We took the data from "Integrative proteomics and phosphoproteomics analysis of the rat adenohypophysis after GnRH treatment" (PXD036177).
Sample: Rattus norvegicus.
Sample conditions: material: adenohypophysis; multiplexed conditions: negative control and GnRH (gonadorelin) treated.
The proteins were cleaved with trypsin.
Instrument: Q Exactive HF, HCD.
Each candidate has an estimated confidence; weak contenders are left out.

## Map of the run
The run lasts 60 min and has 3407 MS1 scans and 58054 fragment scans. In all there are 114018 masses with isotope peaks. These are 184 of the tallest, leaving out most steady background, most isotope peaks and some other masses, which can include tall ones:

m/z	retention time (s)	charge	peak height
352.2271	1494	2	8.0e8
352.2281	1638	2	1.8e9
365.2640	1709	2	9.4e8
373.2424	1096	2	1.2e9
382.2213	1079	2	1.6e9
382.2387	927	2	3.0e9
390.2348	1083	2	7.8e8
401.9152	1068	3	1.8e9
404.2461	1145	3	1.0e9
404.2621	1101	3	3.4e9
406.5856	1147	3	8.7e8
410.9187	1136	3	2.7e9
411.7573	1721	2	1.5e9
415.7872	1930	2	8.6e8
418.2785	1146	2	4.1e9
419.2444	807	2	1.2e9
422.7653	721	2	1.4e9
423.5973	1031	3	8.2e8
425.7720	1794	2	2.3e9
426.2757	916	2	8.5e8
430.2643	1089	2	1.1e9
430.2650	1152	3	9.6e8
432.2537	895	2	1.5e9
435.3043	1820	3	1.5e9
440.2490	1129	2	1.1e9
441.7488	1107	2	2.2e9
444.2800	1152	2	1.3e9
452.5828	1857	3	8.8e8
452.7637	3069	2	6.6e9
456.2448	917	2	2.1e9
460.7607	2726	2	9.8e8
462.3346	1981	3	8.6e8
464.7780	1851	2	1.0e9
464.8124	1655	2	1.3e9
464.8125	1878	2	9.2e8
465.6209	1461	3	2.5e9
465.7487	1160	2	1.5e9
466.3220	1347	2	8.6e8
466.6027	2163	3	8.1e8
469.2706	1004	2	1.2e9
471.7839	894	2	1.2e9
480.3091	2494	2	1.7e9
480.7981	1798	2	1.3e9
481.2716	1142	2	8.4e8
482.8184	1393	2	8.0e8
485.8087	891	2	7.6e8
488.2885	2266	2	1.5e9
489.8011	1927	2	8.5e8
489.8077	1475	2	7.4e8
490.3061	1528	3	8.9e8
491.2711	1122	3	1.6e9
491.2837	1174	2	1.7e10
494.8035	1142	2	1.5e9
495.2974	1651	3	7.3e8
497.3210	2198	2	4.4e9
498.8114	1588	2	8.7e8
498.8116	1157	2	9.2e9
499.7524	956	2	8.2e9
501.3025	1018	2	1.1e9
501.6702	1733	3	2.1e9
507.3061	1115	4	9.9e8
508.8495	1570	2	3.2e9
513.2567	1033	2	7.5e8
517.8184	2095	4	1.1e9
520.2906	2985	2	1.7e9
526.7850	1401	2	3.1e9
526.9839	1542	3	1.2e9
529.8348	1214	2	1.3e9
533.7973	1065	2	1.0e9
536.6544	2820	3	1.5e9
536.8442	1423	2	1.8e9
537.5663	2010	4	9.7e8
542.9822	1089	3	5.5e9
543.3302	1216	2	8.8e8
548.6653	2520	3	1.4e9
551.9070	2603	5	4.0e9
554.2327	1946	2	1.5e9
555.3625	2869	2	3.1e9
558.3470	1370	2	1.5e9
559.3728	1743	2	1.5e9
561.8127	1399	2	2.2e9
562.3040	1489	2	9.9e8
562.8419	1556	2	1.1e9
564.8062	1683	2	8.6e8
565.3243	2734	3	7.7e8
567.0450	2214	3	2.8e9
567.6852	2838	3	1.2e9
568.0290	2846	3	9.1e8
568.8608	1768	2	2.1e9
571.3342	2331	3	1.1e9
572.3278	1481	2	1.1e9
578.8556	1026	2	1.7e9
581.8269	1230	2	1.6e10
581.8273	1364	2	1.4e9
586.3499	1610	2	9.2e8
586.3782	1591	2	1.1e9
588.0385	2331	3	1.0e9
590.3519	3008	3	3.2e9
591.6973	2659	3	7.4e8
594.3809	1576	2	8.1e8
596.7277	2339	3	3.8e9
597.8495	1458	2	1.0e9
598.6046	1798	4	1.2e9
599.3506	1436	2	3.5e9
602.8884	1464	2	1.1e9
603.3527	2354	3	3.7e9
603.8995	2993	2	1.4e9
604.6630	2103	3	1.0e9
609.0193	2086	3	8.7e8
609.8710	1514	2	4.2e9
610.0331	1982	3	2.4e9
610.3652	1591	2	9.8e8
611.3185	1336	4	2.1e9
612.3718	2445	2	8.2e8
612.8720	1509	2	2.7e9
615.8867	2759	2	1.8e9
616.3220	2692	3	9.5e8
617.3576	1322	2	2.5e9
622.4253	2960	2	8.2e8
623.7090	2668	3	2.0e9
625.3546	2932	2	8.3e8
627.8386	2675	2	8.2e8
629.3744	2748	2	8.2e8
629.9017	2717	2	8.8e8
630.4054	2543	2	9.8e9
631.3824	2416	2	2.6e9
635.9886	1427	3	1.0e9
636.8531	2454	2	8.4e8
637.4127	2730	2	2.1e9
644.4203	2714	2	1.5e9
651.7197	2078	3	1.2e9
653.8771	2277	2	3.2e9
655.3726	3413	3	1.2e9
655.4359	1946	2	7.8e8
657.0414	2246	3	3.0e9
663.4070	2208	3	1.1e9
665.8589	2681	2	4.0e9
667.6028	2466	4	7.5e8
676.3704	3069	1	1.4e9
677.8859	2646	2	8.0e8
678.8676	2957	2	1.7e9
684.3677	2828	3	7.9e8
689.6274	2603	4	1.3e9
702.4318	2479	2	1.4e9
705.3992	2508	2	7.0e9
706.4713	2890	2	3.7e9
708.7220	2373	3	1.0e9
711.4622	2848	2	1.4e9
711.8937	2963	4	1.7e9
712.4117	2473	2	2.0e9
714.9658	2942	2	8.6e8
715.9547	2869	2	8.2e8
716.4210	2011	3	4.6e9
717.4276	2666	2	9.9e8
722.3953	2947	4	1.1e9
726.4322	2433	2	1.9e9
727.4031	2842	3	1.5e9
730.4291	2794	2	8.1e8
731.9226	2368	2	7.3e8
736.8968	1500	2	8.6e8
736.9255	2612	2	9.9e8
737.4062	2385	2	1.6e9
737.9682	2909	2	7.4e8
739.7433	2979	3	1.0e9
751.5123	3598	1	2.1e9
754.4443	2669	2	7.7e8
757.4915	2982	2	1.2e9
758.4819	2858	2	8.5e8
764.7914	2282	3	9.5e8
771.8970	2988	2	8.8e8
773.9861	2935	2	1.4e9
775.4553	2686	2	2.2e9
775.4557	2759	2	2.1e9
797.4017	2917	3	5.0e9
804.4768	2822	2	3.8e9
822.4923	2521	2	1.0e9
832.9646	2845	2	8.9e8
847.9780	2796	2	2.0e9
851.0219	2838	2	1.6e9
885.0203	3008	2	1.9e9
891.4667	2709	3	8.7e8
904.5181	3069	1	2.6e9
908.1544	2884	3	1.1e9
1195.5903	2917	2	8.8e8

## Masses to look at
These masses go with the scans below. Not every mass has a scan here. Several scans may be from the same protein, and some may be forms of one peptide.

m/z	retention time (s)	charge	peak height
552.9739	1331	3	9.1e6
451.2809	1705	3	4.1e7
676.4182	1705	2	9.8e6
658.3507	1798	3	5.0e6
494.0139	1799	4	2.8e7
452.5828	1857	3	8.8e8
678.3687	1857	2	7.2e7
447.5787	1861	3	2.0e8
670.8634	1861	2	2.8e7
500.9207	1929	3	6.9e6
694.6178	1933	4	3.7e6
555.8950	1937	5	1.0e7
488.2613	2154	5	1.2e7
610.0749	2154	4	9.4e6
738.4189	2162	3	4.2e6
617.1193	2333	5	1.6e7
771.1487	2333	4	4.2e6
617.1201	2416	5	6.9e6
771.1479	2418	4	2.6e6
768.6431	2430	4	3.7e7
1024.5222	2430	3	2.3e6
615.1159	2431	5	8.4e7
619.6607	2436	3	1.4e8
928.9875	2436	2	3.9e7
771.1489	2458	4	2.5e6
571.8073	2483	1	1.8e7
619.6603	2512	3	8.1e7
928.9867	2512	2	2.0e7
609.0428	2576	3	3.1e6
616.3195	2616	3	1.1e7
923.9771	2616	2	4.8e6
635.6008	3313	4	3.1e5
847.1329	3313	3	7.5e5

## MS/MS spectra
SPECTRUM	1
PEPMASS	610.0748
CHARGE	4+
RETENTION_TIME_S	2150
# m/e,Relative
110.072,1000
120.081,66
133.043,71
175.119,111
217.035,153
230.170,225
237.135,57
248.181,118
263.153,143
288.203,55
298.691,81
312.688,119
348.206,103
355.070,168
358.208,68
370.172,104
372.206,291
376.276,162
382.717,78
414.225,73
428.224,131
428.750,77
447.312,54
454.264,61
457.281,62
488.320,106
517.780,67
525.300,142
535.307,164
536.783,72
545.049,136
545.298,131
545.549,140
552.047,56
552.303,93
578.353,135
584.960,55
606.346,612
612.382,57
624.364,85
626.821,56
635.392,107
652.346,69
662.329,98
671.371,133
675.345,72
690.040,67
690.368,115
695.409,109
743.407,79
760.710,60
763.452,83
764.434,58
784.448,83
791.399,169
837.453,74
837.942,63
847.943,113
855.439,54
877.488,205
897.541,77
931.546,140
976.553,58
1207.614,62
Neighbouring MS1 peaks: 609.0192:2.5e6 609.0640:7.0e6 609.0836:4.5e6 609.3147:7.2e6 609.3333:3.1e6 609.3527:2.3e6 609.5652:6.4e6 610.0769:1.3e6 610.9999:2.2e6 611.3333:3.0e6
Peak annotations: y3 +HVD 370.172 | y8^2 626.821 | y11^2 +SEL 791.399 | y12^2 +L 847.943 | b3 +(tmt)-GTF 535.307 | b4 +A 606.346 | b5 +H 743.407 | b5^2 372.206 | b6^2 +L 428.750 | b8^2 +SE 536.783 | b13^3 652.346 | b14^3 +L 690.040 | a4 578.353 | immonium H 110.072 | immonium F 120.081 | immonium C(cam) 133.043 | tag ion 230.170
Best hit: (tmt)-GTFAHLSELHC(cam)DK(tmt)LHVD
Estimated confidence: 0.99
From: Hemoglobin subunit beta-1 (Hbb, P02091) (or a close relative)

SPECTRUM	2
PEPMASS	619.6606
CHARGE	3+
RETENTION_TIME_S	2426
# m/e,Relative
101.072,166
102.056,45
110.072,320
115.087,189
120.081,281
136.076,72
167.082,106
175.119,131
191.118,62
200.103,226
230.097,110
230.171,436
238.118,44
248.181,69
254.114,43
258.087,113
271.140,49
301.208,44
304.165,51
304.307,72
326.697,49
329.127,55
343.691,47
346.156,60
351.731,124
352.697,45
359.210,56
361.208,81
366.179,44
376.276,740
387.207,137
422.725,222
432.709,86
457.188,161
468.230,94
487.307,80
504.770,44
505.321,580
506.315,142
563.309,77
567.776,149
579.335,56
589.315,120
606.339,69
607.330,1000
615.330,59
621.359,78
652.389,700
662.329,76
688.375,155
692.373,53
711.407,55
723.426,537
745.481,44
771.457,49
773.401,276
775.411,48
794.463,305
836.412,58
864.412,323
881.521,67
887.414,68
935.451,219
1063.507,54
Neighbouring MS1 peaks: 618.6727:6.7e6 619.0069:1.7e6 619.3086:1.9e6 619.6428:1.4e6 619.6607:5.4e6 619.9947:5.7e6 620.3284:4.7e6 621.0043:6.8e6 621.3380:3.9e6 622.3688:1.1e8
Peak annotations: y1 +K(tmt) 376.276 | y2 +Q(deam) 505.321 | y3 +F 652.389 | y3^2 326.697 | y4 +A 723.426 | y5 +A 794.463 | b1 +(tmt)-E 359.210 | b3 +FT 607.330 | b5 +PC(cam) 864.412 | b6 +A 935.451 | b7 +Q 1063.507 | y2-H2O 487.307 | b3-H2O 589.315 | a3 579.335 | int(AQ) 200.103 | int(AQA) 271.140 | int(PC(cam)A) 329.127 | int(PC(cam)AQ) 457.188 | immonium Q 101.072 | immonium E 102.056 | immonium F 120.081 | tag ion 230.171
Best hit: (tmt)-EFTPC(cam)AQAAFQ(deam)K(tmt)
Estimated confidence: 0.99
From: Hemoglobin subunit beta-1 (Hbb, P02091) (or a close relative)

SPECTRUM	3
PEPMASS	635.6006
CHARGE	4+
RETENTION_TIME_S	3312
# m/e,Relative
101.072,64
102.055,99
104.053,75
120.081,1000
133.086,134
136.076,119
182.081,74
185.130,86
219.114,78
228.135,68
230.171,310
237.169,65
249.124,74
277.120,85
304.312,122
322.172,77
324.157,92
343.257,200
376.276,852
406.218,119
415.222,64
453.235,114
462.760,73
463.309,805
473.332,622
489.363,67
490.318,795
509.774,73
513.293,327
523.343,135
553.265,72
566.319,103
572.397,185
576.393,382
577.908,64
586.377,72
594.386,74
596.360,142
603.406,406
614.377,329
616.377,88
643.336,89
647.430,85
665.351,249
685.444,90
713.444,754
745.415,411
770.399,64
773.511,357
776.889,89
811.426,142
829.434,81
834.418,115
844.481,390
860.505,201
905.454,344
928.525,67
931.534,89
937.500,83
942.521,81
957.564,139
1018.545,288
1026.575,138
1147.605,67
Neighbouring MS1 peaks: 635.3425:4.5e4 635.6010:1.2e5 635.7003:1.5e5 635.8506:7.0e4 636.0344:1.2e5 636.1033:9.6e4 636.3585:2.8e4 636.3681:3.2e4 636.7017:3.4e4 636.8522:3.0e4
Peak annotations: y1 +K(tmt) 376.276 | y2 +N 490.318 | y3 +L 603.406 | y5 +GL 773.511 | b1 +(tmt)-L 343.257 | b4 +PSS 614.377 | b5 +V 713.444 | b6 +F 860.505 | b7 +A 931.534 | b9 +SE 1147.605 | y3-NH3 586.377 | y14-NH3^2 905.454 | b4-H2O 596.360 | a5 685.444 | int(FA) 219.114 | int(LN) 228.135 | int(EF-CO) 249.124 | int(EF) 277.120 | immonium E 102.055 | immonium F 120.081 | tag ion 230.171
Best hit: (tmt)-LPSSVFASEFEEDVGLLNK(tmt)
Estimated confidence: 0.99
From: Protein LTV1 homolog (Ltv1, Q68FR7)

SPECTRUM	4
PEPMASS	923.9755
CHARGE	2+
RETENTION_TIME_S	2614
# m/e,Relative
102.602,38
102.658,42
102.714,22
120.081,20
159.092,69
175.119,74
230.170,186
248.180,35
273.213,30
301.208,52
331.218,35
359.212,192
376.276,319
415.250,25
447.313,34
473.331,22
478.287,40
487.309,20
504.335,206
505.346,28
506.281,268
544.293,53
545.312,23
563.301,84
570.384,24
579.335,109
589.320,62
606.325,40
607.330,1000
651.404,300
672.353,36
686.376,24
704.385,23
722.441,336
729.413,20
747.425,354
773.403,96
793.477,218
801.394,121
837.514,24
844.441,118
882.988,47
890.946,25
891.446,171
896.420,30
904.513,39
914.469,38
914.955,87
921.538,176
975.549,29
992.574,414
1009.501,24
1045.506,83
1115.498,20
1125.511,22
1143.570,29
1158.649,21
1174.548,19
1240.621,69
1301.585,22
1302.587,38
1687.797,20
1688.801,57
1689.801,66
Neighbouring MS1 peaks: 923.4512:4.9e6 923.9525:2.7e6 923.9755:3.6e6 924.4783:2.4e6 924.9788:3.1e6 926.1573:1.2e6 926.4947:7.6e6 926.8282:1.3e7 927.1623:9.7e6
Compared with scan 2, the neutral mass is about 10.02 Da lighter. Shared peaks include that scan's b1, b3 and y1.
Peak annotations: y1 +K(tmt) 376.276 | y2 +Q 504.335 | y3 +F 651.404 | y4 +A 722.441 | y5 +A 793.477 | y6 +Q 921.538 | y7 +A 992.574 | y8 +C(triox) 1143.570 | y9 +P 1240.621 | b1 +(tmt)-E 359.212 | b2 +F 506.281 | b3 +T 607.330 | b4 +P 704.385 | b8 1125.511 | y2-NH3 487.309 | y6-NH3 904.513 | y7-NH3 975.549 | b3-H2O 589.320 | b4-H2O 686.376 | a1 331.218 | a2 478.287 | a3 579.335 | immonium F 120.081 | tag ion 230.170
Best hit: (tmt)-EFTPC(triox)AQAAFQK(tmt)
Estimated confidence: 0.90
From: Hemoglobin subunit beta-1 (Hbb, P02091) (or a close relative)

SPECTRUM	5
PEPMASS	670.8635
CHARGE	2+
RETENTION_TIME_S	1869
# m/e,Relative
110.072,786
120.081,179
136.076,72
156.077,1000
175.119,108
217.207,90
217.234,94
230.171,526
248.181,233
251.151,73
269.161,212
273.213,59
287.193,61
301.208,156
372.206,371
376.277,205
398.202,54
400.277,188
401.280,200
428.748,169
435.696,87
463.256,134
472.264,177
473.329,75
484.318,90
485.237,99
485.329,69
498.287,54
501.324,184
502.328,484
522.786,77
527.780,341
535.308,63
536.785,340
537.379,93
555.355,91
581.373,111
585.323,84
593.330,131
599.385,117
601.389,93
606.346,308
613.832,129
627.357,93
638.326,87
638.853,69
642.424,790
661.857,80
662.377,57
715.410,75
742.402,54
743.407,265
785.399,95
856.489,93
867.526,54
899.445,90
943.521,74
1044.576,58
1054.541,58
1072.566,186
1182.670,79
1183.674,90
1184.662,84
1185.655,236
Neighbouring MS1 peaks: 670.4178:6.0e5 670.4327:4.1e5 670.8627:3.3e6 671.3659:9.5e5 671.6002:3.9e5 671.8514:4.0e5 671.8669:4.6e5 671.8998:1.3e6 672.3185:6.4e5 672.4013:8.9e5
Against scan 1, this peptide measures about 1096.56 Da lighter. Shared peaks include that scan's b3, b4, b5, b5^2, b6^2 and b8^2.
Peak annotations: y1 +H 156.077 | y2 +L 269.161 | y3 +E 398.202 | y4 +S 485.237 | y9 1054.541 | b1 +(tmt)-G 287.193 | b3 +TF 535.308 | b4 +A 606.346 | b5 +H 743.407 | b5^2 372.206 | b6 +L 856.489 | b6^2 428.748 | b7 +S 943.521 | b7^2 472.264 | b8 +E 1072.566 | b8^2 536.785 | b9 +L 1185.655 | b9^2 593.330 | y2-H2O 251.151 | b7-H2O^2 463.256 | b8-H2O^2 527.780 | a5 715.410 | a8 1044.576 | parent-H2O^2 661.857 | immonium H 110.072 | immonium F 120.081 | tag ion 230.171
Best hit: (tmt)-GTFAHLSELH
Estimated confidence: 0.99
From: Hemoglobin subunit beta-1 (Hbb, P02091) (or a close relative)

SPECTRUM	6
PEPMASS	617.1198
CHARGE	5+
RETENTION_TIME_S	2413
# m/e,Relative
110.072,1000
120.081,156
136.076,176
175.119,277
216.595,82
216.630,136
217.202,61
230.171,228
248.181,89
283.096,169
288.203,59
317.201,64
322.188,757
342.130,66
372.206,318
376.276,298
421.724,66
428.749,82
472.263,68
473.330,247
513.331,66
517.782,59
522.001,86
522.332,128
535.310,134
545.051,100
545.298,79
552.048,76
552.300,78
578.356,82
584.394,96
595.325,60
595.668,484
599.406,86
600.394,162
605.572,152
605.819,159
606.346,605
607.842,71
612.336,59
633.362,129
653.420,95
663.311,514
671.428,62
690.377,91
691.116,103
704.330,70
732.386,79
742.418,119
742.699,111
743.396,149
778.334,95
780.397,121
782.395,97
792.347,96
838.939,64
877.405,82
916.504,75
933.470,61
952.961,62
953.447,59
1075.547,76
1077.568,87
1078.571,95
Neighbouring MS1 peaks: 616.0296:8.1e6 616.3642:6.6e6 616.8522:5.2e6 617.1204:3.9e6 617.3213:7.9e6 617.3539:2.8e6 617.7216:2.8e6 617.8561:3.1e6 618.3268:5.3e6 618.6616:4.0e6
Against scan 1, this peptide measures about 644.29 Da heavier. Shared peaks include that scan's b3, b4, b5^2 and b6^2.
Peak annotations: y1 +R 175.119 | y2 +F 322.188 | y5 +PEN(deam) 663.311 | y6 +D 778.334 | y7 +V 877.405 | y16^3 742.699 | y17^3 +L 780.397 | b3 +(tmt)-GTF 535.310 | b4 +A 606.346 | b5^2 +H 372.206 | b6^2 +L 428.749 | b7^2 +S 472.263 | int(DPE) 342.130 | immonium H 110.072 | immonium F 120.081 | tag ion 230.171
Best hit: (tmt)-GTFAHLSELHC(cam)DK(tmt)LHVDPEN(deam)FR
Estimated confidence: 0.90
From: Hemoglobin subunit beta-1 (Hbb, P02091) (or a close relative)

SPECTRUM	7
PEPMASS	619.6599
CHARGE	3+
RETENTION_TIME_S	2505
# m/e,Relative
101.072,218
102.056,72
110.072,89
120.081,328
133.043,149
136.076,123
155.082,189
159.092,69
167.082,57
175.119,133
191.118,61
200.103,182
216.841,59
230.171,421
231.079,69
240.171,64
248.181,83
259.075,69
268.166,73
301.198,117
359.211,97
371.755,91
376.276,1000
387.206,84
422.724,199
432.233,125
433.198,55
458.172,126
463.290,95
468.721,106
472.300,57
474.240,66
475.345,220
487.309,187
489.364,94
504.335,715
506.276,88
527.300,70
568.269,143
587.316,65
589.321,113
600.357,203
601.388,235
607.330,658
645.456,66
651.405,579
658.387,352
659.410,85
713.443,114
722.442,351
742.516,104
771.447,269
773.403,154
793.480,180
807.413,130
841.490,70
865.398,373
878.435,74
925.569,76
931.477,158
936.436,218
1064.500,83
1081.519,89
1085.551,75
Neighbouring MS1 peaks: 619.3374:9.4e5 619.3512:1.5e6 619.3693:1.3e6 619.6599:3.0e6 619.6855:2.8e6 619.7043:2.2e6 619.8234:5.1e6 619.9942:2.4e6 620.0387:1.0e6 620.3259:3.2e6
Peak annotations: none made
Best hit: unassigned

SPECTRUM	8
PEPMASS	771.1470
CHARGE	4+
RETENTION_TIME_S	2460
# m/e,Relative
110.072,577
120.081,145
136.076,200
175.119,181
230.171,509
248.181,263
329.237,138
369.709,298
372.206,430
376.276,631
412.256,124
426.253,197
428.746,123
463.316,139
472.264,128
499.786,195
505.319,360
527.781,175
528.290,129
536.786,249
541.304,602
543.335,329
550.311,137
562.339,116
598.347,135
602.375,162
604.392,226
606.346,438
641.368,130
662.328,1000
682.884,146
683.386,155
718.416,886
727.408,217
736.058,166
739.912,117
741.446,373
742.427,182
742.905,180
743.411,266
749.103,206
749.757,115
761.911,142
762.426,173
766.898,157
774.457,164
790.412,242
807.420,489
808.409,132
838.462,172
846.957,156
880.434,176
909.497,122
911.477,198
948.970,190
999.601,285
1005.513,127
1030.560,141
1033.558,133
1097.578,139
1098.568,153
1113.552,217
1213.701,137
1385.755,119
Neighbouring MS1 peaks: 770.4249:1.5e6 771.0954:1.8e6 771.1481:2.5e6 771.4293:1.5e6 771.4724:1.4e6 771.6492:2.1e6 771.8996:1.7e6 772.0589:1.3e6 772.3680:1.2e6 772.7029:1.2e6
Peak annotations: none made
Best hit: none found

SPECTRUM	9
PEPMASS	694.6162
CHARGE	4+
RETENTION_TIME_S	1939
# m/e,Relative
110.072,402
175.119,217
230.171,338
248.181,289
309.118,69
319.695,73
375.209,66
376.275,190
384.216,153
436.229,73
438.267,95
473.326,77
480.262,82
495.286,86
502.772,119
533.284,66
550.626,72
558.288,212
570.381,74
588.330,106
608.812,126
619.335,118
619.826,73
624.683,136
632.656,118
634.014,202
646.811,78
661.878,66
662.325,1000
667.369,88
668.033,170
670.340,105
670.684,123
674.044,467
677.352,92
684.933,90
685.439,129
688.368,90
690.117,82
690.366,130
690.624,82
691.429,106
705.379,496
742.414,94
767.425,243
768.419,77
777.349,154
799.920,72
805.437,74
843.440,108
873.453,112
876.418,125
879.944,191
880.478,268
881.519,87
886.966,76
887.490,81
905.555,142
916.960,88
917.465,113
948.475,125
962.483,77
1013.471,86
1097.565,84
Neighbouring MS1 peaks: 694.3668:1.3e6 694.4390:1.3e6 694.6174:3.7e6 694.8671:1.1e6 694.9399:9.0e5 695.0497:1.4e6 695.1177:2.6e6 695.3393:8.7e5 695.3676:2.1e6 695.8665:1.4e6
Peak annotations: y1 +R 175.119 | y3 +NF 436.229 | y5 +PE 662.325 | y6 +D 777.349 | y7 +V 876.418 | y8 +H 1013.471 | y10^2 +K(tmt)L 742.414 | y10^3 495.286 | y11^2 +D 799.920 | y12^2 +C(cam) 879.944 | y13^2 +H 948.475 | y13^3 632.656 | y14^3 +L 670.340 | b2 +(tmt)-AH 438.267 | b4^2 +LS 319.695 | b5 +E 767.425 | b5^2 384.216 | b9^2 646.811 | b10^3 +K(tmt) 550.626 | b11^3 +L 588.330 | b12^3 +H 634.014 | b14^3 +VD 705.379 | b5-H2O^2 375.209 | b15-NH3^2 1097.565 | parent-H2O^4 690.117 | parent-NH3^4 690.366 | immonium H 110.072 | tag ion 230.171
Best hit: (tmt)-AHLSELHC(cam)DK(tmt)LHVDPENFR
Estimated confidence: 0.99
From: Hemoglobin subunit beta-1 (Hbb, P02091) (or a close relative)

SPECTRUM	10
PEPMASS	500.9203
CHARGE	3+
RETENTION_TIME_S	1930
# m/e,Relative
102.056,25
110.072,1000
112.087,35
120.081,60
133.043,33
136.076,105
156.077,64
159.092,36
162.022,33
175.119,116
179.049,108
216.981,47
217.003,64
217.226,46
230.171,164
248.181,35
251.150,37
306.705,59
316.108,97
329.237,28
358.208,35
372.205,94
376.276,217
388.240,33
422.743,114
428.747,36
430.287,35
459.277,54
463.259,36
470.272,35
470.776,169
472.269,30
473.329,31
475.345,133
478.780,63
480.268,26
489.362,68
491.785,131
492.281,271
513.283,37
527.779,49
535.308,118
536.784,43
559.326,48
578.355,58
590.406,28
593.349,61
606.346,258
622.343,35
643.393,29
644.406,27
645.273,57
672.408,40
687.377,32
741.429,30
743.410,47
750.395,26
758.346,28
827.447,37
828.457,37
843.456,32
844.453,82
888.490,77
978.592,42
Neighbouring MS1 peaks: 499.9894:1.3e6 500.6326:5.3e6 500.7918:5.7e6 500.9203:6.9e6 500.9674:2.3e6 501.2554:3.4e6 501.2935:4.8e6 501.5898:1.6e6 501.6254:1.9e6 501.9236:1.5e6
Relative to scan 5, this peptide measures about 160.03 Da heavier. Shared peaks include scan 5's b3, b4, b5, b5^2, b6^2, b7^2 and b8^2. Shifted by that mass: that scan's y1 to 316.108 (y2 here), y4 to 645.273 (y5 here).
Peak annotations: y1 +C(cam) 179.049 | y2 +H 316.108 | y5 +SEL 645.273 | y6 +L 758.346 | b2 +(tmt)-GT 388.240 | b3 +F 535.308 | b4 +A 606.346 | b5 +H 743.410 | b5^2 372.205 | b6^2 +L 428.747 | b7^2 +S 472.269 | b8^2 +E 536.784 | b7-H2O^2 463.259 | b8-H2O^2 527.779 | a4 578.355 | int(HL) 251.150 | immonium E 102.056 | immonium H 110.072 | immonium F 120.081 | immonium C(cam) 133.043 | tag ion 230.171
Best hit: (tmt)-GTFAHLSELHC(cam)
Estimated confidence: 0.99
From: Hemoglobin subunit beta-1 (Hbb, P02091) (or a close relative)

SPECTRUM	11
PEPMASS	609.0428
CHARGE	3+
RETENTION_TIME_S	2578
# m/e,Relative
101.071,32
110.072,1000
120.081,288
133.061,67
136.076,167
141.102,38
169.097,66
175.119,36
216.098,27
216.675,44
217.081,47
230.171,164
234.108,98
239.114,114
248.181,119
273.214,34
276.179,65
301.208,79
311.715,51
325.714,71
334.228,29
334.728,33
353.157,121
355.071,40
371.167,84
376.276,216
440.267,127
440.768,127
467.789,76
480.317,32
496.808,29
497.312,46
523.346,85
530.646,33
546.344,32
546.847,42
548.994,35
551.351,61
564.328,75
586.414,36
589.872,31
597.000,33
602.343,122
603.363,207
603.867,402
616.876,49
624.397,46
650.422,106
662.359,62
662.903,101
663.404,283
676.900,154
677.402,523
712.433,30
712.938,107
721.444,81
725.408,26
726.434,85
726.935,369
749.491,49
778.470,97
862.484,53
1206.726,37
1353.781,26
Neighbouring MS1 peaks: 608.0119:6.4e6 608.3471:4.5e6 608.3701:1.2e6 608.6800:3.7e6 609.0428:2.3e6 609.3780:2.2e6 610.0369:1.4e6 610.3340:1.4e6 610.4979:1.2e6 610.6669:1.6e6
Peak annotations: y1 +K(tmt) 376.276 | y2 +F 523.346 | y3 +T 624.397 | y4 +P 721.444 | y5 +G 778.470 | b2 +(tmt)-LH 480.317 | b3 +A 551.351 | b3^2 276.179 | b4 +V 650.422 | b4^2 325.714 | b5 +V 749.491 | b7^2 +QG 467.789 | parent-NH3^3 603.363 | immonium Q 101.071 | immonium H 110.072 | immonium F 120.081 | tag ion 230.171
Best hit: (tmt)-LHAVVQGLGPTFK(tmt)
Estimated confidence: 0.99
From: BBSome complex member BBS1 (Bbs1, A6HZ05)

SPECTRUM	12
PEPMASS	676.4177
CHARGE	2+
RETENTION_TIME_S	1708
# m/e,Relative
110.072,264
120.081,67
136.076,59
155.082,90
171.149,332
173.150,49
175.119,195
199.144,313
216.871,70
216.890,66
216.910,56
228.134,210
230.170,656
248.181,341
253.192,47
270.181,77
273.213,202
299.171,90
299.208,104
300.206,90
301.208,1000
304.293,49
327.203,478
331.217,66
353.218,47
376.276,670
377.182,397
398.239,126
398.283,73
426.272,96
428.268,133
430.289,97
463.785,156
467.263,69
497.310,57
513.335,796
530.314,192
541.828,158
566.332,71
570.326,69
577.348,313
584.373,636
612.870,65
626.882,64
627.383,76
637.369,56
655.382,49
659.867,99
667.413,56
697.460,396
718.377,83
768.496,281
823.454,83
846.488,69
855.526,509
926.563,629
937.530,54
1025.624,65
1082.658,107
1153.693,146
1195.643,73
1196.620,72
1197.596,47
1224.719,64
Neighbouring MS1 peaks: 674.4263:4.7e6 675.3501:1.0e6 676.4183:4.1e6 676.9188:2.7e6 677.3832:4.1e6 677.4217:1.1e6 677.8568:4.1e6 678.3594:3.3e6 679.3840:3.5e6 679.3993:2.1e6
Peak annotations: y1 +K(tmt) 376.276 | y2 +H 513.335 | y3 +A 584.373 | y4 +L 697.460 | y5 +A 768.496 | y6 +S 855.526 | y6^2 428.268 | y7 +A 926.563 | y7^2 463.785 | y8 +V 1025.624 | y9 +G 1082.658 | y9^2 541.828 | y10 +A 1153.693 | y10^2 577.348 | y11^2 +V 626.882 | b2 +VV 199.144 | b3 +A 270.181 | b4 +G 327.203 | b5 +V 426.272 | b6 +A 497.310 | b8 +SA 655.382 | b7-H2O 566.332 | b8-H2O 637.369 | a2 171.149 | a4 299.208 | a8 627.383 | parent-H2O^2 667.413 | int(VAG) 228.134 | int(AGVA) 299.171 | immonium H 110.072 | tag ion 230.170
Best hit: VVAGVASALAHK(tmt)
Estimated confidence: 0.99
From: Hemoglobin subunit beta-1 (Hbb, P02091) (or a close relative)

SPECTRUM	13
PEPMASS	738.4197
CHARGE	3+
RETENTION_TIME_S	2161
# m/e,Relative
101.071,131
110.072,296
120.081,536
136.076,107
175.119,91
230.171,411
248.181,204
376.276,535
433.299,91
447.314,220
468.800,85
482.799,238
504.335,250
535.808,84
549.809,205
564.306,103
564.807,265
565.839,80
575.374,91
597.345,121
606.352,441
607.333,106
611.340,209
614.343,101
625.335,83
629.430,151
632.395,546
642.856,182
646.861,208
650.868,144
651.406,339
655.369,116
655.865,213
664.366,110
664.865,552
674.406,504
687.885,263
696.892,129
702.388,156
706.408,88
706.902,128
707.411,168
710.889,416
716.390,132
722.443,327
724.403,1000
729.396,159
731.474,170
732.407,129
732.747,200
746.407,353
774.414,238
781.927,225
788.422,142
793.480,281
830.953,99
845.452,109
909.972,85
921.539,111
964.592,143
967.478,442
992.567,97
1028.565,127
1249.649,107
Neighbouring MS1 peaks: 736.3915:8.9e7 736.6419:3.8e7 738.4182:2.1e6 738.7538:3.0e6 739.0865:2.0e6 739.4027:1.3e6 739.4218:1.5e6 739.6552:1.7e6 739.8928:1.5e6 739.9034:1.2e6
Relative to scan 4, this peptide measures about 366.30 Da heavier. Recurring here: scan 4's y1, y2, y3, y4, y5, y6 and y7.
Peak annotations: y1 +K(tmt) 376.276 | y2 +Q 504.335 | y3 +F 651.406 | y4 +A 722.443 | y5 +A 793.480 | y6 +Q 921.539 | y7 +A 992.567 | y9 +PC(cam) 1249.649 | y9^2 625.335 | b4 964.592 | b4^2 482.799 | b6^2 +PC(cam) 611.340 | b7^2 +A 646.861 | b8^2 +Q 710.889 | b9^2 +A 746.407 | b10^2 +A 781.927 | parent-NH3^3 732.747 | immonium Q 101.071 | immonium F 120.081 | tag ion 230.171
Best hit: (tmt)-K(tmt)EFTPC(cam)AQAAFQK(tmt)
Estimated confidence: 0.99
From: Hemoglobin subunit beta-1 (Hbb, P02091) (or a close relative)

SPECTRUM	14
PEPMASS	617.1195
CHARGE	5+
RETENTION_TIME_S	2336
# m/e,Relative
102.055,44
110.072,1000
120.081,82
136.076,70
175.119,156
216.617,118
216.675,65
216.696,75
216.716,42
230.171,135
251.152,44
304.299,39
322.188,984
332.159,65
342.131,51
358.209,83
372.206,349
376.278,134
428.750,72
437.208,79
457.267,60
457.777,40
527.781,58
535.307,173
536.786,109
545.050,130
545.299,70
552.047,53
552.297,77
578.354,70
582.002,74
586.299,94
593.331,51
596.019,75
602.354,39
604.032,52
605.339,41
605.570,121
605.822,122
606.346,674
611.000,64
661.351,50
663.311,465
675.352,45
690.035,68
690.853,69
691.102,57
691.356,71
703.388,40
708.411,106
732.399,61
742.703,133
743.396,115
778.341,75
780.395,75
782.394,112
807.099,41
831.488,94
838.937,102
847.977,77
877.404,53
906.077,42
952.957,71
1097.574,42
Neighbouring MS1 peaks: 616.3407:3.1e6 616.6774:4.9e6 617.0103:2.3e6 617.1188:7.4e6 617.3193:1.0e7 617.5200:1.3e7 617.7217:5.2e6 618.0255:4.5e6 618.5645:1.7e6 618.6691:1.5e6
Same precursor as scan 6. The peaks in common include scan 6's b6^2, y1, y2, y5, y6, y7, y16^3 and y17^3.
Peak annotations: y1 +R 175.119 | y2 +F 322.188 | y3 +N(deam) 437.208 | y5 +PE 663.311 | y5^2 332.159 | y6 +D 778.341 | y7 +V 877.404 | y16^3 742.703 | y17^3 +L 780.395 | b3 +(tmt)-GTF 535.307 | b4 +A 606.346 | b5 +H 743.396 | b5^2 372.206 | b6^2 +L 428.750 | b8^2 +SE 536.786 | b9^2 +L 593.331 | b14^3 690.035 | b17^3 +HVD 807.099 | b8-H2O^2 527.781 | a4 578.354 | int(HL) 251.152 | int(DPE) 342.131 | immonium E 102.055 | immonium H 110.072 | immonium F 120.081 | tag ion 230.171
Best hit: (tmt)-GTFAHLSELHC(cam)DK(tmt)LHVDPEN(deam)FR
Estimated confidence: 0.99
From: Hemoglobin subunit beta-1 (Hbb, P02091) (or a close relative)

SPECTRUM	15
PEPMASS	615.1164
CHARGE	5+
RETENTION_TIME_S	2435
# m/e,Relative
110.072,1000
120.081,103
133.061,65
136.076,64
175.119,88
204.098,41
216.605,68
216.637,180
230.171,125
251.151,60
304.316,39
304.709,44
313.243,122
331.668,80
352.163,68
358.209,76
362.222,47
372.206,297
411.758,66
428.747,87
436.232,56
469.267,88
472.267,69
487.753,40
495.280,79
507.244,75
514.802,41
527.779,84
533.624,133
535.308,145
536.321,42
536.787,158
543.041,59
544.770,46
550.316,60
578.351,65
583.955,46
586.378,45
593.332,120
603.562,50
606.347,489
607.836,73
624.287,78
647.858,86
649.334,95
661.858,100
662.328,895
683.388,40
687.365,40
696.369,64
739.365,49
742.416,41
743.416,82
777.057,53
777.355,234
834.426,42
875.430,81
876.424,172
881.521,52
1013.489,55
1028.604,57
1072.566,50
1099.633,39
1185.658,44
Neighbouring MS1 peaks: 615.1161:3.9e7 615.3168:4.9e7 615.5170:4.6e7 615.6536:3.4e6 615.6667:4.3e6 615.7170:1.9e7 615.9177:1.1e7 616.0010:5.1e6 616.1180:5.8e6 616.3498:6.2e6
Against scan 14, the neutral mass is about 10.02 Da lighter. Recurring here: scan 14's b3, b4, b5^2, b6^2, b8^2, b9^2 and y1. Shifted by that mass, divided by the ion's charge: that scan's y16^3 to 739.365, y17^3 to 777.057.
Peak annotations: y1 +R 175.119 | y3 +NF 436.232 | y5 +PE 662.328 | y5^2 331.668 | y6 +D 777.355 | y7 +V 876.424 | y8 +H 1013.489 | y8^2 507.244 | y10^2 +K(tmt)L 742.416 | y10^3 495.280 | y11^3 +D 533.624 | y12^2 +C(triox) 875.430 | y12^3 583.955 | y16^3 739.365 | y17^3 +L 777.057 | b3 +(tmt)-GTF 535.308 | b4 +A 606.347 | b5 +H 743.416 | b5^2 372.206 | b6^2 +L 428.747 | b7^2 +S 472.267 | b8 +E 1072.566 | b8^2 536.787 | b9 +L 1185.658 | b9^2 593.332 | b10^2 +H 661.858 | b13^3 +C(triox)DK(tmt) 649.334 | b8-H2O^2 527.779 | a4 578.351 | int(HL) 251.151 | int(HVD) 352.163 | int(DK(tmt)L) 586.378 | int(C(triox)DK(tmt)) 624.287 | immonium H 110.072 | immonium F 120.081 | tag ion 230.171
Best hit: (tmt)-GTFAHLSELHC(triox)DK(tmt)LHVDPENFR
Estimated confidence: 0.85
Also possible: anything else, probability 0.15
From: Hemoglobin subunit beta-1 (Hbb, P02091) (or a close relative)

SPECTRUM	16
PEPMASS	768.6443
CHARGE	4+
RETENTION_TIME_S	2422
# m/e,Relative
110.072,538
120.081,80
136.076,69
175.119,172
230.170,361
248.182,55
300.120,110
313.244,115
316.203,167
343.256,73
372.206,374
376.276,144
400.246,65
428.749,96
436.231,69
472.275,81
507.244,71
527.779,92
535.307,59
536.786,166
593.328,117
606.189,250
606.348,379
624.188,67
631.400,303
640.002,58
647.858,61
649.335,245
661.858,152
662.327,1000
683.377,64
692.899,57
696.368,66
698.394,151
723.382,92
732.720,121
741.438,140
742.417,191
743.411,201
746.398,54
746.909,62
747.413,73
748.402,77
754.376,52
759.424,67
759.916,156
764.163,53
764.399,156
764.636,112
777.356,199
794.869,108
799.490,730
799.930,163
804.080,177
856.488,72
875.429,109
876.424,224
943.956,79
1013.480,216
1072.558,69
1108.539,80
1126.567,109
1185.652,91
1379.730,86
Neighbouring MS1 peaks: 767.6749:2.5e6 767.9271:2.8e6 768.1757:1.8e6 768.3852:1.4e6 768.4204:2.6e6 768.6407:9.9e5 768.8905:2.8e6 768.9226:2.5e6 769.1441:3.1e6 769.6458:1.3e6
Same neutral mass as scan 15, at another charge and at about the same time. Shared peaks include that scan's y3, y5, y6, y7, y8, y8^2, y10^2 and y12^2.
Peak annotations: y1 +R 175.119 | y3 +NF 436.231 | y5 +PE 662.327 | y6 +D 777.356 | y7 +V 876.424 | y8 +H 1013.480 | y8^2 507.244 | y9 +L 1126.567 | y10^2 +K(tmt) 742.417 | y11^2 +D 799.930 | y12^2 +C(triox) 875.429 | y13^2 +H 943.956 | y16^2 +SEL 1108.539 | b3 +(tmt)-GTF 535.307 | b4 +A 606.348 | b5 +H 743.411 | b5^2 372.206 | b6 +L 856.488 | b6^2 428.749 | b8 +SE 1072.558 | b8^2 536.786 | b9 +L 1185.652 | b9^2 593.328 | b10^2 +H 661.858 | b12^2 +C(triox)D 794.869 | b13^3 +K(tmt) 649.335 | b15^3 +LH 732.720 | b17^3 +VD 804.080 | b8-H2O^2 527.779 | immonium H 110.072 | immonium F 120.081 | tag ion 230.170
Best hit: (tmt)-GTFAHLSELHC(triox)DK(tmt)LHVDPENFR
Estimated confidence: 0.90
From: Hemoglobin subunit beta-1 (Hbb, P02091) (or a close relative)

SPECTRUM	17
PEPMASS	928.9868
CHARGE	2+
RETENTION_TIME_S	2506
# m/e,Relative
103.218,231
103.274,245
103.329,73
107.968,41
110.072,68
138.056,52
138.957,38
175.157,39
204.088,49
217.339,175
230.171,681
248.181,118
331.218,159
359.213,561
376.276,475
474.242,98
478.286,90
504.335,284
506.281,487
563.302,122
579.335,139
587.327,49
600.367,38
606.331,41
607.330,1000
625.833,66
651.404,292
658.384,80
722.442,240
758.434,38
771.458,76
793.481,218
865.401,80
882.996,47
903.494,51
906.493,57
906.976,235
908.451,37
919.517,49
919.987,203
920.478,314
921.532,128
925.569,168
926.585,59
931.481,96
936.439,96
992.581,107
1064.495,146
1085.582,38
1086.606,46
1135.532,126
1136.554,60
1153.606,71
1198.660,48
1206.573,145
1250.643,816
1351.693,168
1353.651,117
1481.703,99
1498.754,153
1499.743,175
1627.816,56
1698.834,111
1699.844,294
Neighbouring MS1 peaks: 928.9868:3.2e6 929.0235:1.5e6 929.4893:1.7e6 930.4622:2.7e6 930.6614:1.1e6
Peak annotations: none made
Best hit: no reliable match

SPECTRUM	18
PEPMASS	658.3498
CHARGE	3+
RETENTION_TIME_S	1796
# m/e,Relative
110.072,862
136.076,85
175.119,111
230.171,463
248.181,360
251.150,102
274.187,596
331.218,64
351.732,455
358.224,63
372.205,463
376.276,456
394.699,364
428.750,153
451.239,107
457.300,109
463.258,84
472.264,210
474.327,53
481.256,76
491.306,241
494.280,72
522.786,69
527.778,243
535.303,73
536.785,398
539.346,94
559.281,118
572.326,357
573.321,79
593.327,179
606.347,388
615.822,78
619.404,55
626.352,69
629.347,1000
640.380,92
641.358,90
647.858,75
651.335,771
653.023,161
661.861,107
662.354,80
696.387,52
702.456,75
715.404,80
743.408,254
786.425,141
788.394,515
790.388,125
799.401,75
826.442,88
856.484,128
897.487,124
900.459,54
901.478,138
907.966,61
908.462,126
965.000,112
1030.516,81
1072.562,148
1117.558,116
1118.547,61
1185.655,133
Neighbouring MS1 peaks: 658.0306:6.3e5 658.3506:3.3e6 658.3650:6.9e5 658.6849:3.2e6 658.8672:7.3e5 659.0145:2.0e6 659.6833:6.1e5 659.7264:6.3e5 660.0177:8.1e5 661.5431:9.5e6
Compared with scan 1, this peptide measures about 464.24 Da lighter. Shared peaks include scan 1's b3, b4, b5, b5^2, b6^2 and b8^2. Shifted by that mass, divided by the ion's charge: that scan's y8^2 to 394.699 (y4^2 here), y11^2 to 559.281 (y7^2 here), y12^2 to 615.822 (y8^2 here).
Peak annotations: y1 +K(tmt) 376.276 | y2 +D 491.306 | y3 +C(cam) 651.335 | y4 +H 788.394 | y4^2 394.699 | y5 +L 901.478 | y5^2 451.239 | y6 +E 1030.516 | y7 +S 1117.558 | y7^2 559.281 | y8^2 +L 615.822 | b3 +(tmt)-GTF 535.303 | b4 +A 606.347 | b5 +H 743.408 | b5^2 372.205 | b6 +L 856.484 | b6^2 428.750 | b7^2 +S 472.264 | b8 +E 1072.562 | b8^2 536.785 | b9 +L 1185.655 | b9^2 593.327 | b10^2 +H 661.861 | b7-H2O^2 463.258 | b8-H2O^2 527.778 | b12-H2O^2 790.388 | int(HL) 251.150 | immonium H 110.072 | tag ion 230.171
Best hit: (tmt)-GTFAHLSELHC(cam)DK(tmt)
Estimated confidence: 0.99
From: Hemoglobin subunit beta-1 (Hbb, P02091) (or a close relative)

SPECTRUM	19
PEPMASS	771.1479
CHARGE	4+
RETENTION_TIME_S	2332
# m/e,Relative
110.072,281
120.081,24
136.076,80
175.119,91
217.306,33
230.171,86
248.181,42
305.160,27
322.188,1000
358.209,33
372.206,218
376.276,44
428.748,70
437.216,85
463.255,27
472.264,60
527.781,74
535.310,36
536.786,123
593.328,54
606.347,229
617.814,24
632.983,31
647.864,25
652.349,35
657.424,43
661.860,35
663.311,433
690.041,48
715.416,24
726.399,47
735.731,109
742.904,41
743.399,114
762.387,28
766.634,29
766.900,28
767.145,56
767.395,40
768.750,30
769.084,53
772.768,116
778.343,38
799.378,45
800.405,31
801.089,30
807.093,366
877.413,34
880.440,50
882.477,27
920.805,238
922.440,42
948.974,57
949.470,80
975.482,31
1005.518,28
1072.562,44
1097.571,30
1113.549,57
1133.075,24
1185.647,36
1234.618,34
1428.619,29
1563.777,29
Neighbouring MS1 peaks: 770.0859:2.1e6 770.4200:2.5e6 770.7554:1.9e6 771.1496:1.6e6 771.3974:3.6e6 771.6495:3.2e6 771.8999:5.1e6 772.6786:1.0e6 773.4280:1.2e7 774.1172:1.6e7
Same neutral mass as scan 6, in a different charge state. Shared peaks include that scan's b5^2, b6^2, b7^2, y1, y2, y5, y6 and y7.
Peak annotations: y1 +R 175.119 | y2 +F 322.188 | y3 +N(deam) 437.216 | y5 +PE 663.311 | y6 +D 778.343 | y7 +V 877.413 | y10^2 +K(tmt)LH 742.904 | y12^2 +C(cam)D 880.440 | y13^2 +H 948.974 | y13^3 632.983 | y14^2 +L 1005.518 | y16^2 +SE 1113.549 | b3 +(tmt)-GTF 535.310 | b4 +A 606.347 | b5 +H 743.399 | b5^2 372.206 | b6^2 +L 428.748 | b7^2 +S 472.264 | b8 +E 1072.562 | b8^2 536.786 | b9 +L 1185.647 | b9^2 593.328 | b10^2 +H 661.860 | b13^3 +C(cam)DK(tmt) 652.349 | b14^3 +L 690.041 | b15^3 +H 735.731 | b16^3 +V 768.750 | b17^3 +D 807.093 | b20^3 +PEN(deam) 920.805 | y2-NH3 305.160 | b7-H2O^2 463.255 | b8-H2O^2 527.781 | parent-NH3^4 766.900 | immonium H 110.072 | immonium F 120.081 | tag ion 230.171 | parent-NH3^4+i 767.145 | parent-NH3^4+2i 767.395 | b16^3+i 769.084 | y13^2+i 949.470
Best hit: (tmt)-GTFAHLSELHC(cam)DK(tmt)LHVDPEN(deam)FR
Estimated confidence: 0.99
From: Hemoglobin subunit beta-1 (Hbb, P02091) (or a close relative)

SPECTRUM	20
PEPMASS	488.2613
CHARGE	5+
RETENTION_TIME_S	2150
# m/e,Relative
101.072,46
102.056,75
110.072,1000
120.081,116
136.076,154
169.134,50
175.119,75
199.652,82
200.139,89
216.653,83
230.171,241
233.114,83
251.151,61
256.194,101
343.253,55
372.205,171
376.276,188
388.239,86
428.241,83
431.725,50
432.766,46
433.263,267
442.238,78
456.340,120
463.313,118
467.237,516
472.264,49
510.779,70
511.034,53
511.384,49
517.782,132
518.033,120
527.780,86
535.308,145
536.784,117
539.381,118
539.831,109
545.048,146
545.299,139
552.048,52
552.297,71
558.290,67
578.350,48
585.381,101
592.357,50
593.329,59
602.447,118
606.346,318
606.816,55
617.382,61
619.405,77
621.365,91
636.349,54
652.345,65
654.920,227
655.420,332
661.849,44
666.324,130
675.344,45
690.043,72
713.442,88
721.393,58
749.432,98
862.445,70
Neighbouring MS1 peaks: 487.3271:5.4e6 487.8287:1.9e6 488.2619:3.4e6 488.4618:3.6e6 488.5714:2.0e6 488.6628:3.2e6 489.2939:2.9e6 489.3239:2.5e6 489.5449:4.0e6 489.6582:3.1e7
Same neutral mass as scan 1, at another charge and at about the same time. Recurring here: scan 1's b3, b4, b5^2, b8^2, b13^3 and b14^3.
Peak annotations: y2 +VD 233.114 | y7^2 558.290 | b2 +(tmt)-GT 388.239 | b3 +F 535.308 | b4 +A 606.346 | b5^2 +H 372.205 | b7^2 +LS 472.264 | b8^2 +E 536.784 | b9^2 +L 593.329 | b13^3 652.345 | b14^3 +L 690.043 | b8-H2O^2 527.780 | a4 578.350 | immonium E 102.056 | immonium H 110.072 | immonium F 120.081 | tag ion 230.171
Best hit: (tmt)-GTFAHLSELHC(cam)DK(tmt)LHVD
Estimated confidence: 0.99
From: Hemoglobin subunit beta-1 (Hbb, P02091) (or a close relative)

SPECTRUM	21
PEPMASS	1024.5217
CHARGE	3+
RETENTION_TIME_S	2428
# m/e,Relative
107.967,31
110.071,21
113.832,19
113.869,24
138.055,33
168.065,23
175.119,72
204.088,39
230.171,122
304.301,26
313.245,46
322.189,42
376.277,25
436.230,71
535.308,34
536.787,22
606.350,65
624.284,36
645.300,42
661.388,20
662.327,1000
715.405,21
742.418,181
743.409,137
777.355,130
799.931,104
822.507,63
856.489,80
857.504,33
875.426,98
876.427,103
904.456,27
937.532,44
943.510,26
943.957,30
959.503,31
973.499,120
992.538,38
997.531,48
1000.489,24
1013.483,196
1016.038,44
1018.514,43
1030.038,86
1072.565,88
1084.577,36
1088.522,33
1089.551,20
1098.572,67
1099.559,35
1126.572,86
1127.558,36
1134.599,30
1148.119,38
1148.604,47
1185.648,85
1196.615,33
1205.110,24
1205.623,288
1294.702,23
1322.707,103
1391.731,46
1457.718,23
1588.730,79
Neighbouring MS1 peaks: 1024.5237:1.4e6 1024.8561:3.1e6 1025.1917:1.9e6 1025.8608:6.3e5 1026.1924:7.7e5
Same neutral mass as scan 15, in a different charge state and at about the same time. The peaks in common include that scan's y1, y3, y5, y6, y7, y8, y10^2 and y12^2.
Peak annotations: y1 +R 175.119 | y2 +F 322.189 | y3 +N 436.230 | y5 +PE 662.327 | y6 +D 777.355 | y7 +V 876.427 | y8 +H 1013.483 | y9 +L 1126.572 | y10^2 +K(tmt) 742.418 | y11^2 +D 799.931 | y12^2 +C(triox) 875.426 | y13^2 +H 943.957 | y14^2 +L 1000.489 | b3 +(tmt)-GTF 535.308 | b4 +A 606.350 | b5 +H 743.409 | b6 +L 856.489 | b8 +SE 1072.565 | b8^2 536.787 | b9 +L 1185.648 | b10 +H 1322.707 | b12 +C(triox)D 1588.730 | b13^2 +K(tmt) 973.499 | b14^2 +L 1030.038 | b15^2 +H 1098.572 | b17^2 +VD 1205.623 | y5-NH3 645.300 | b17-H2O^2 1196.615 | parent-H2O^3 1018.514 | int(C(triox)DK(tmt)) 624.284 | immonium H 110.071 | tag ion 230.171
Best hit: (tmt)-GTFAHLSELHC(triox)DK(tmt)LHVDPENFR
Estimated confidence: 0.90
From: Hemoglobin subunit beta-1 (Hbb, P02091) (or a close relative)

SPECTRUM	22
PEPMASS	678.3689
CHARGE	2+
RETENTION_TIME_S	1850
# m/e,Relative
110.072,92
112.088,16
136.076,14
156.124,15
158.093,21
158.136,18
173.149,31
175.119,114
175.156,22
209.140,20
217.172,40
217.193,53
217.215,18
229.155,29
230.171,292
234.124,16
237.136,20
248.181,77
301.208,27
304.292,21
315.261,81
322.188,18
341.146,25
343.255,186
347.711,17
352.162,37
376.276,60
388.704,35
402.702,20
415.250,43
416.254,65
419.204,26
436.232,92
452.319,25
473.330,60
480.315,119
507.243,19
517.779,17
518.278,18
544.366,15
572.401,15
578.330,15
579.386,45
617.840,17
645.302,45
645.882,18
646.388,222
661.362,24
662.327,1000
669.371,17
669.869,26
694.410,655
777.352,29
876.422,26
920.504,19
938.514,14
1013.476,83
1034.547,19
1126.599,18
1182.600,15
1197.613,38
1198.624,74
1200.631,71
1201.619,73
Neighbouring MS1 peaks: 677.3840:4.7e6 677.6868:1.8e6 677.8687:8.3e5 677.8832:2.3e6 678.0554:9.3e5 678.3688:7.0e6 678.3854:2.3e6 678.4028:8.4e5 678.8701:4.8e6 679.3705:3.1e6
Relative to scan 9, the neutral mass is about 1419.71 Da lighter. The peaks in common include that scan's y1, y3, y5, y6, y7 and y8.
Peak annotations: y1 +R 175.119 | y2 +F 322.188 | y3 +N 436.232 | y5 +PE 662.327 | y6 +D 777.352 | y7 +V 876.422 | y8 +H 1013.476 | y8^2 507.243 | b1 +(tmt)-L 343.255 | b2 +H 480.315 | b3 +V 579.386 | b4 +D 694.410 | b4^2 347.711 | b6 +PE 920.504 | b7 +N 1034.547 | b7^2 517.779 | y1-NH3 158.093 | y3-NH3 419.204 | y5-NH3 645.302 | a1 315.261 | a2 452.319 | parent-H2O^2 669.371 | int(HV-CO) 209.140 | int(HV) 237.136 | int(PEN) 341.146 | int(HVD) 352.162 | immonium H 110.072 | immonium R-NH3 112.088 | tag ion 230.171 | b7^2+i 518.278 | parent-H2O^2+i 669.869
Best hit: (tmt)-LHVDPENFR
Estimated confidence: 0.99
From: Hemoglobin subunit beta-1 (Hbb, P02091) (or a close relative)

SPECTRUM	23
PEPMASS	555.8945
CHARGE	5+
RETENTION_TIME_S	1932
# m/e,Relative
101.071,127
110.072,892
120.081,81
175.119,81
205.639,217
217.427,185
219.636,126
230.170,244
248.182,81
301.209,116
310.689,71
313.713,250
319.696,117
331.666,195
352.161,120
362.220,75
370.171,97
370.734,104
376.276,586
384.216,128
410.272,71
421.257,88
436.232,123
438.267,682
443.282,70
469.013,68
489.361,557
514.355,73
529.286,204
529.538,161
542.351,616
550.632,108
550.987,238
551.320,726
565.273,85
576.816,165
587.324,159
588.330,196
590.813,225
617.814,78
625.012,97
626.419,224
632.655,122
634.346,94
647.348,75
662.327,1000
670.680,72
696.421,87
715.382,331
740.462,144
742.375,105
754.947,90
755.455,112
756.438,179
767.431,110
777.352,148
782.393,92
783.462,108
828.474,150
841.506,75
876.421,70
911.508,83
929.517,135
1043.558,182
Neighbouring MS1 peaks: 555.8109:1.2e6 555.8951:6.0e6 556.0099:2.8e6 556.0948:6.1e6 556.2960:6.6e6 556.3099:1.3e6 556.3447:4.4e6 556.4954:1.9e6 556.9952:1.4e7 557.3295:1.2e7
Same neutral mass as scan 9, in a different charge state and at about the same time. The peaks in common include that scan's b10^3, b11^3, y1, y3, y5, y6, y7 and y13^3.
Peak annotations: y1 +R 175.119 | y3 +NF 436.232 | y4 +E 565.273 | y5 +P 662.327 | y5^2 331.666 | y6 +D 777.352 | y7 +V 876.421 | y13^3 632.655 | y16^3 +SEL 742.375 | b1 +(tmt)-A 301.209 | b2 +H 438.267 | b2^2 219.636 | b4^2 +LS 319.696 | b5 +E 767.431 | b5^2 384.216 | b10^3 550.632 | b11^3 +L 588.330 | b4-H2O^2 310.689 | a2 410.272 | int(HVD) 352.161 | immonium H 110.072 | immonium F 120.081 | tag ion 230.170
Best hit: (tmt)-AHLSELHC(cam)DK(tmt)LHVDPENFR
Estimated confidence: 0.99
From: Hemoglobin subunit beta-1 (Hbb, P02091) (or a close relative)

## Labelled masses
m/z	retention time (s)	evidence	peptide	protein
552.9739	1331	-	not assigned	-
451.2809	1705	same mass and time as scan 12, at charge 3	VVAGVASALAHK(tmt)	Hbb (or a close relative)
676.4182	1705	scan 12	VVAGVASALAHK(tmt)	Hbb (or a close relative)
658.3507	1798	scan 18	(tmt)-GTFAHLSELHC(cam)DK(tmt)	Hbb (or a close relative)
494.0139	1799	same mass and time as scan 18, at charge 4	(tmt)-GTFAHLSELHC(cam)DK(tmt)	Hbb (or a close relative)
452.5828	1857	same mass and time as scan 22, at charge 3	(tmt)-LHVDPENFR	Hbb (or a close relative)
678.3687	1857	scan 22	(tmt)-LHVDPENFR	Hbb (or a close relative)
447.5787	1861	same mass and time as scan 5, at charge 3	(tmt)-GTFAHLSELH	Hbb (or a close relative)
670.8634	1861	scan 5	(tmt)-GTFAHLSELH	Hbb (or a close relative)
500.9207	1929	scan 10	(tmt)-GTFAHLSELHC(cam)	Hbb (or a close relative)
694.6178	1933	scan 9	(tmt)-AHLSELHC(cam)DK(tmt)LHVDPENFR	Hbb (or a close relative)
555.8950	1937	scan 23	(tmt)-AHLSELHC(cam)DK(tmt)LHVDPENFR	Hbb (or a close relative)
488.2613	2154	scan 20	(tmt)-GTFAHLSELHC(cam)DK(tmt)LHVD	Hbb (or a close relative)
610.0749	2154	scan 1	(tmt)-GTFAHLSELHC(cam)DK(tmt)LHVD	Hbb (or a close relative)
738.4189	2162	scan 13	(tmt)-K(tmt)EFTPC(cam)AQAAFQK(tmt)	Hbb (or a close relative)
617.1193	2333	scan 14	(tmt)-GTFAHLSELHC(cam)DK(tmt)LHVDPEN(deam)FR	Hbb (or a close relative)
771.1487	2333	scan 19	(tmt)-GTFAHLSELHC(cam)DK(tmt)LHVDPEN(deam)FR	Hbb (or a close relative)
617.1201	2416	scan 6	(tmt)-GTFAHLSELHC(cam)DK(tmt)LHVDPEN(deam)FR	Hbb (or a close relative)
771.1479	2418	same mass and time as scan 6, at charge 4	(tmt)-GTFAHLSELHC(cam)DK(tmt)LHVDPEN(deam)FR	Hbb (or a close relative)
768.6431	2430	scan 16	(tmt)-GTFAHLSELHC(triox)DK(tmt)LHVDPENFR	Hbb (or a close relative)
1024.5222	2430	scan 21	(tmt)-GTFAHLSELHC(triox)DK(tmt)LHVDPENFR	Hbb (or a close relative)
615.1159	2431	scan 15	(tmt)-GTFAHLSELHC(triox)DK(tmt)LHVDPENFR	Hbb (or a close relative)
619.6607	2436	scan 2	(tmt)-EFTPC(cam)AQAAFQ(deam)K(tmt)	Hbb (or a close relative)
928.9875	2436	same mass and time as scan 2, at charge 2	(tmt)-EFTPC(cam)AQAAFQ(deam)K(tmt)	Hbb (or a close relative)
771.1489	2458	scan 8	not assigned	-
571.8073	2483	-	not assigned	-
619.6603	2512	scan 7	not assigned	-
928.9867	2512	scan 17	not assigned	-
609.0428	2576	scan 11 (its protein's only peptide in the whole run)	(tmt)-LHAVVQGLGPTFK(tmt)	Bbs1 (rests on one peptide)
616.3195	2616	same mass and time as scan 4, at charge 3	(tmt)-EFTPC(triox)AQAAFQK(tmt)	Hbb (or a close relative)
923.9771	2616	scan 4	(tmt)-EFTPC(triox)AQAAFQK(tmt)	Hbb (or a close relative)
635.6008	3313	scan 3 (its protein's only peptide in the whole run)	(tmt)-LPSSVFASEFEEDVGLLNK(tmt)	Ltv1 (rests on one peptide)
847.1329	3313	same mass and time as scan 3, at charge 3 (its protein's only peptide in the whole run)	(tmt)-LPSSVFASEFEEDVGLLNK(tmt)	Ltv1 (rests on one peptide)

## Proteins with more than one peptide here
- Scans 1, 2, 4, 5, 6, 9, 10, 12, 13, 14, 15, 16, 18, 19, 20, 21, 22 and 23: 10 peptides of Hemoglobin subunit beta-1 (Hbb, P02091). These scans cover residues 84-105 and 121-145 of its 147 residues. Each could also come from a close relative.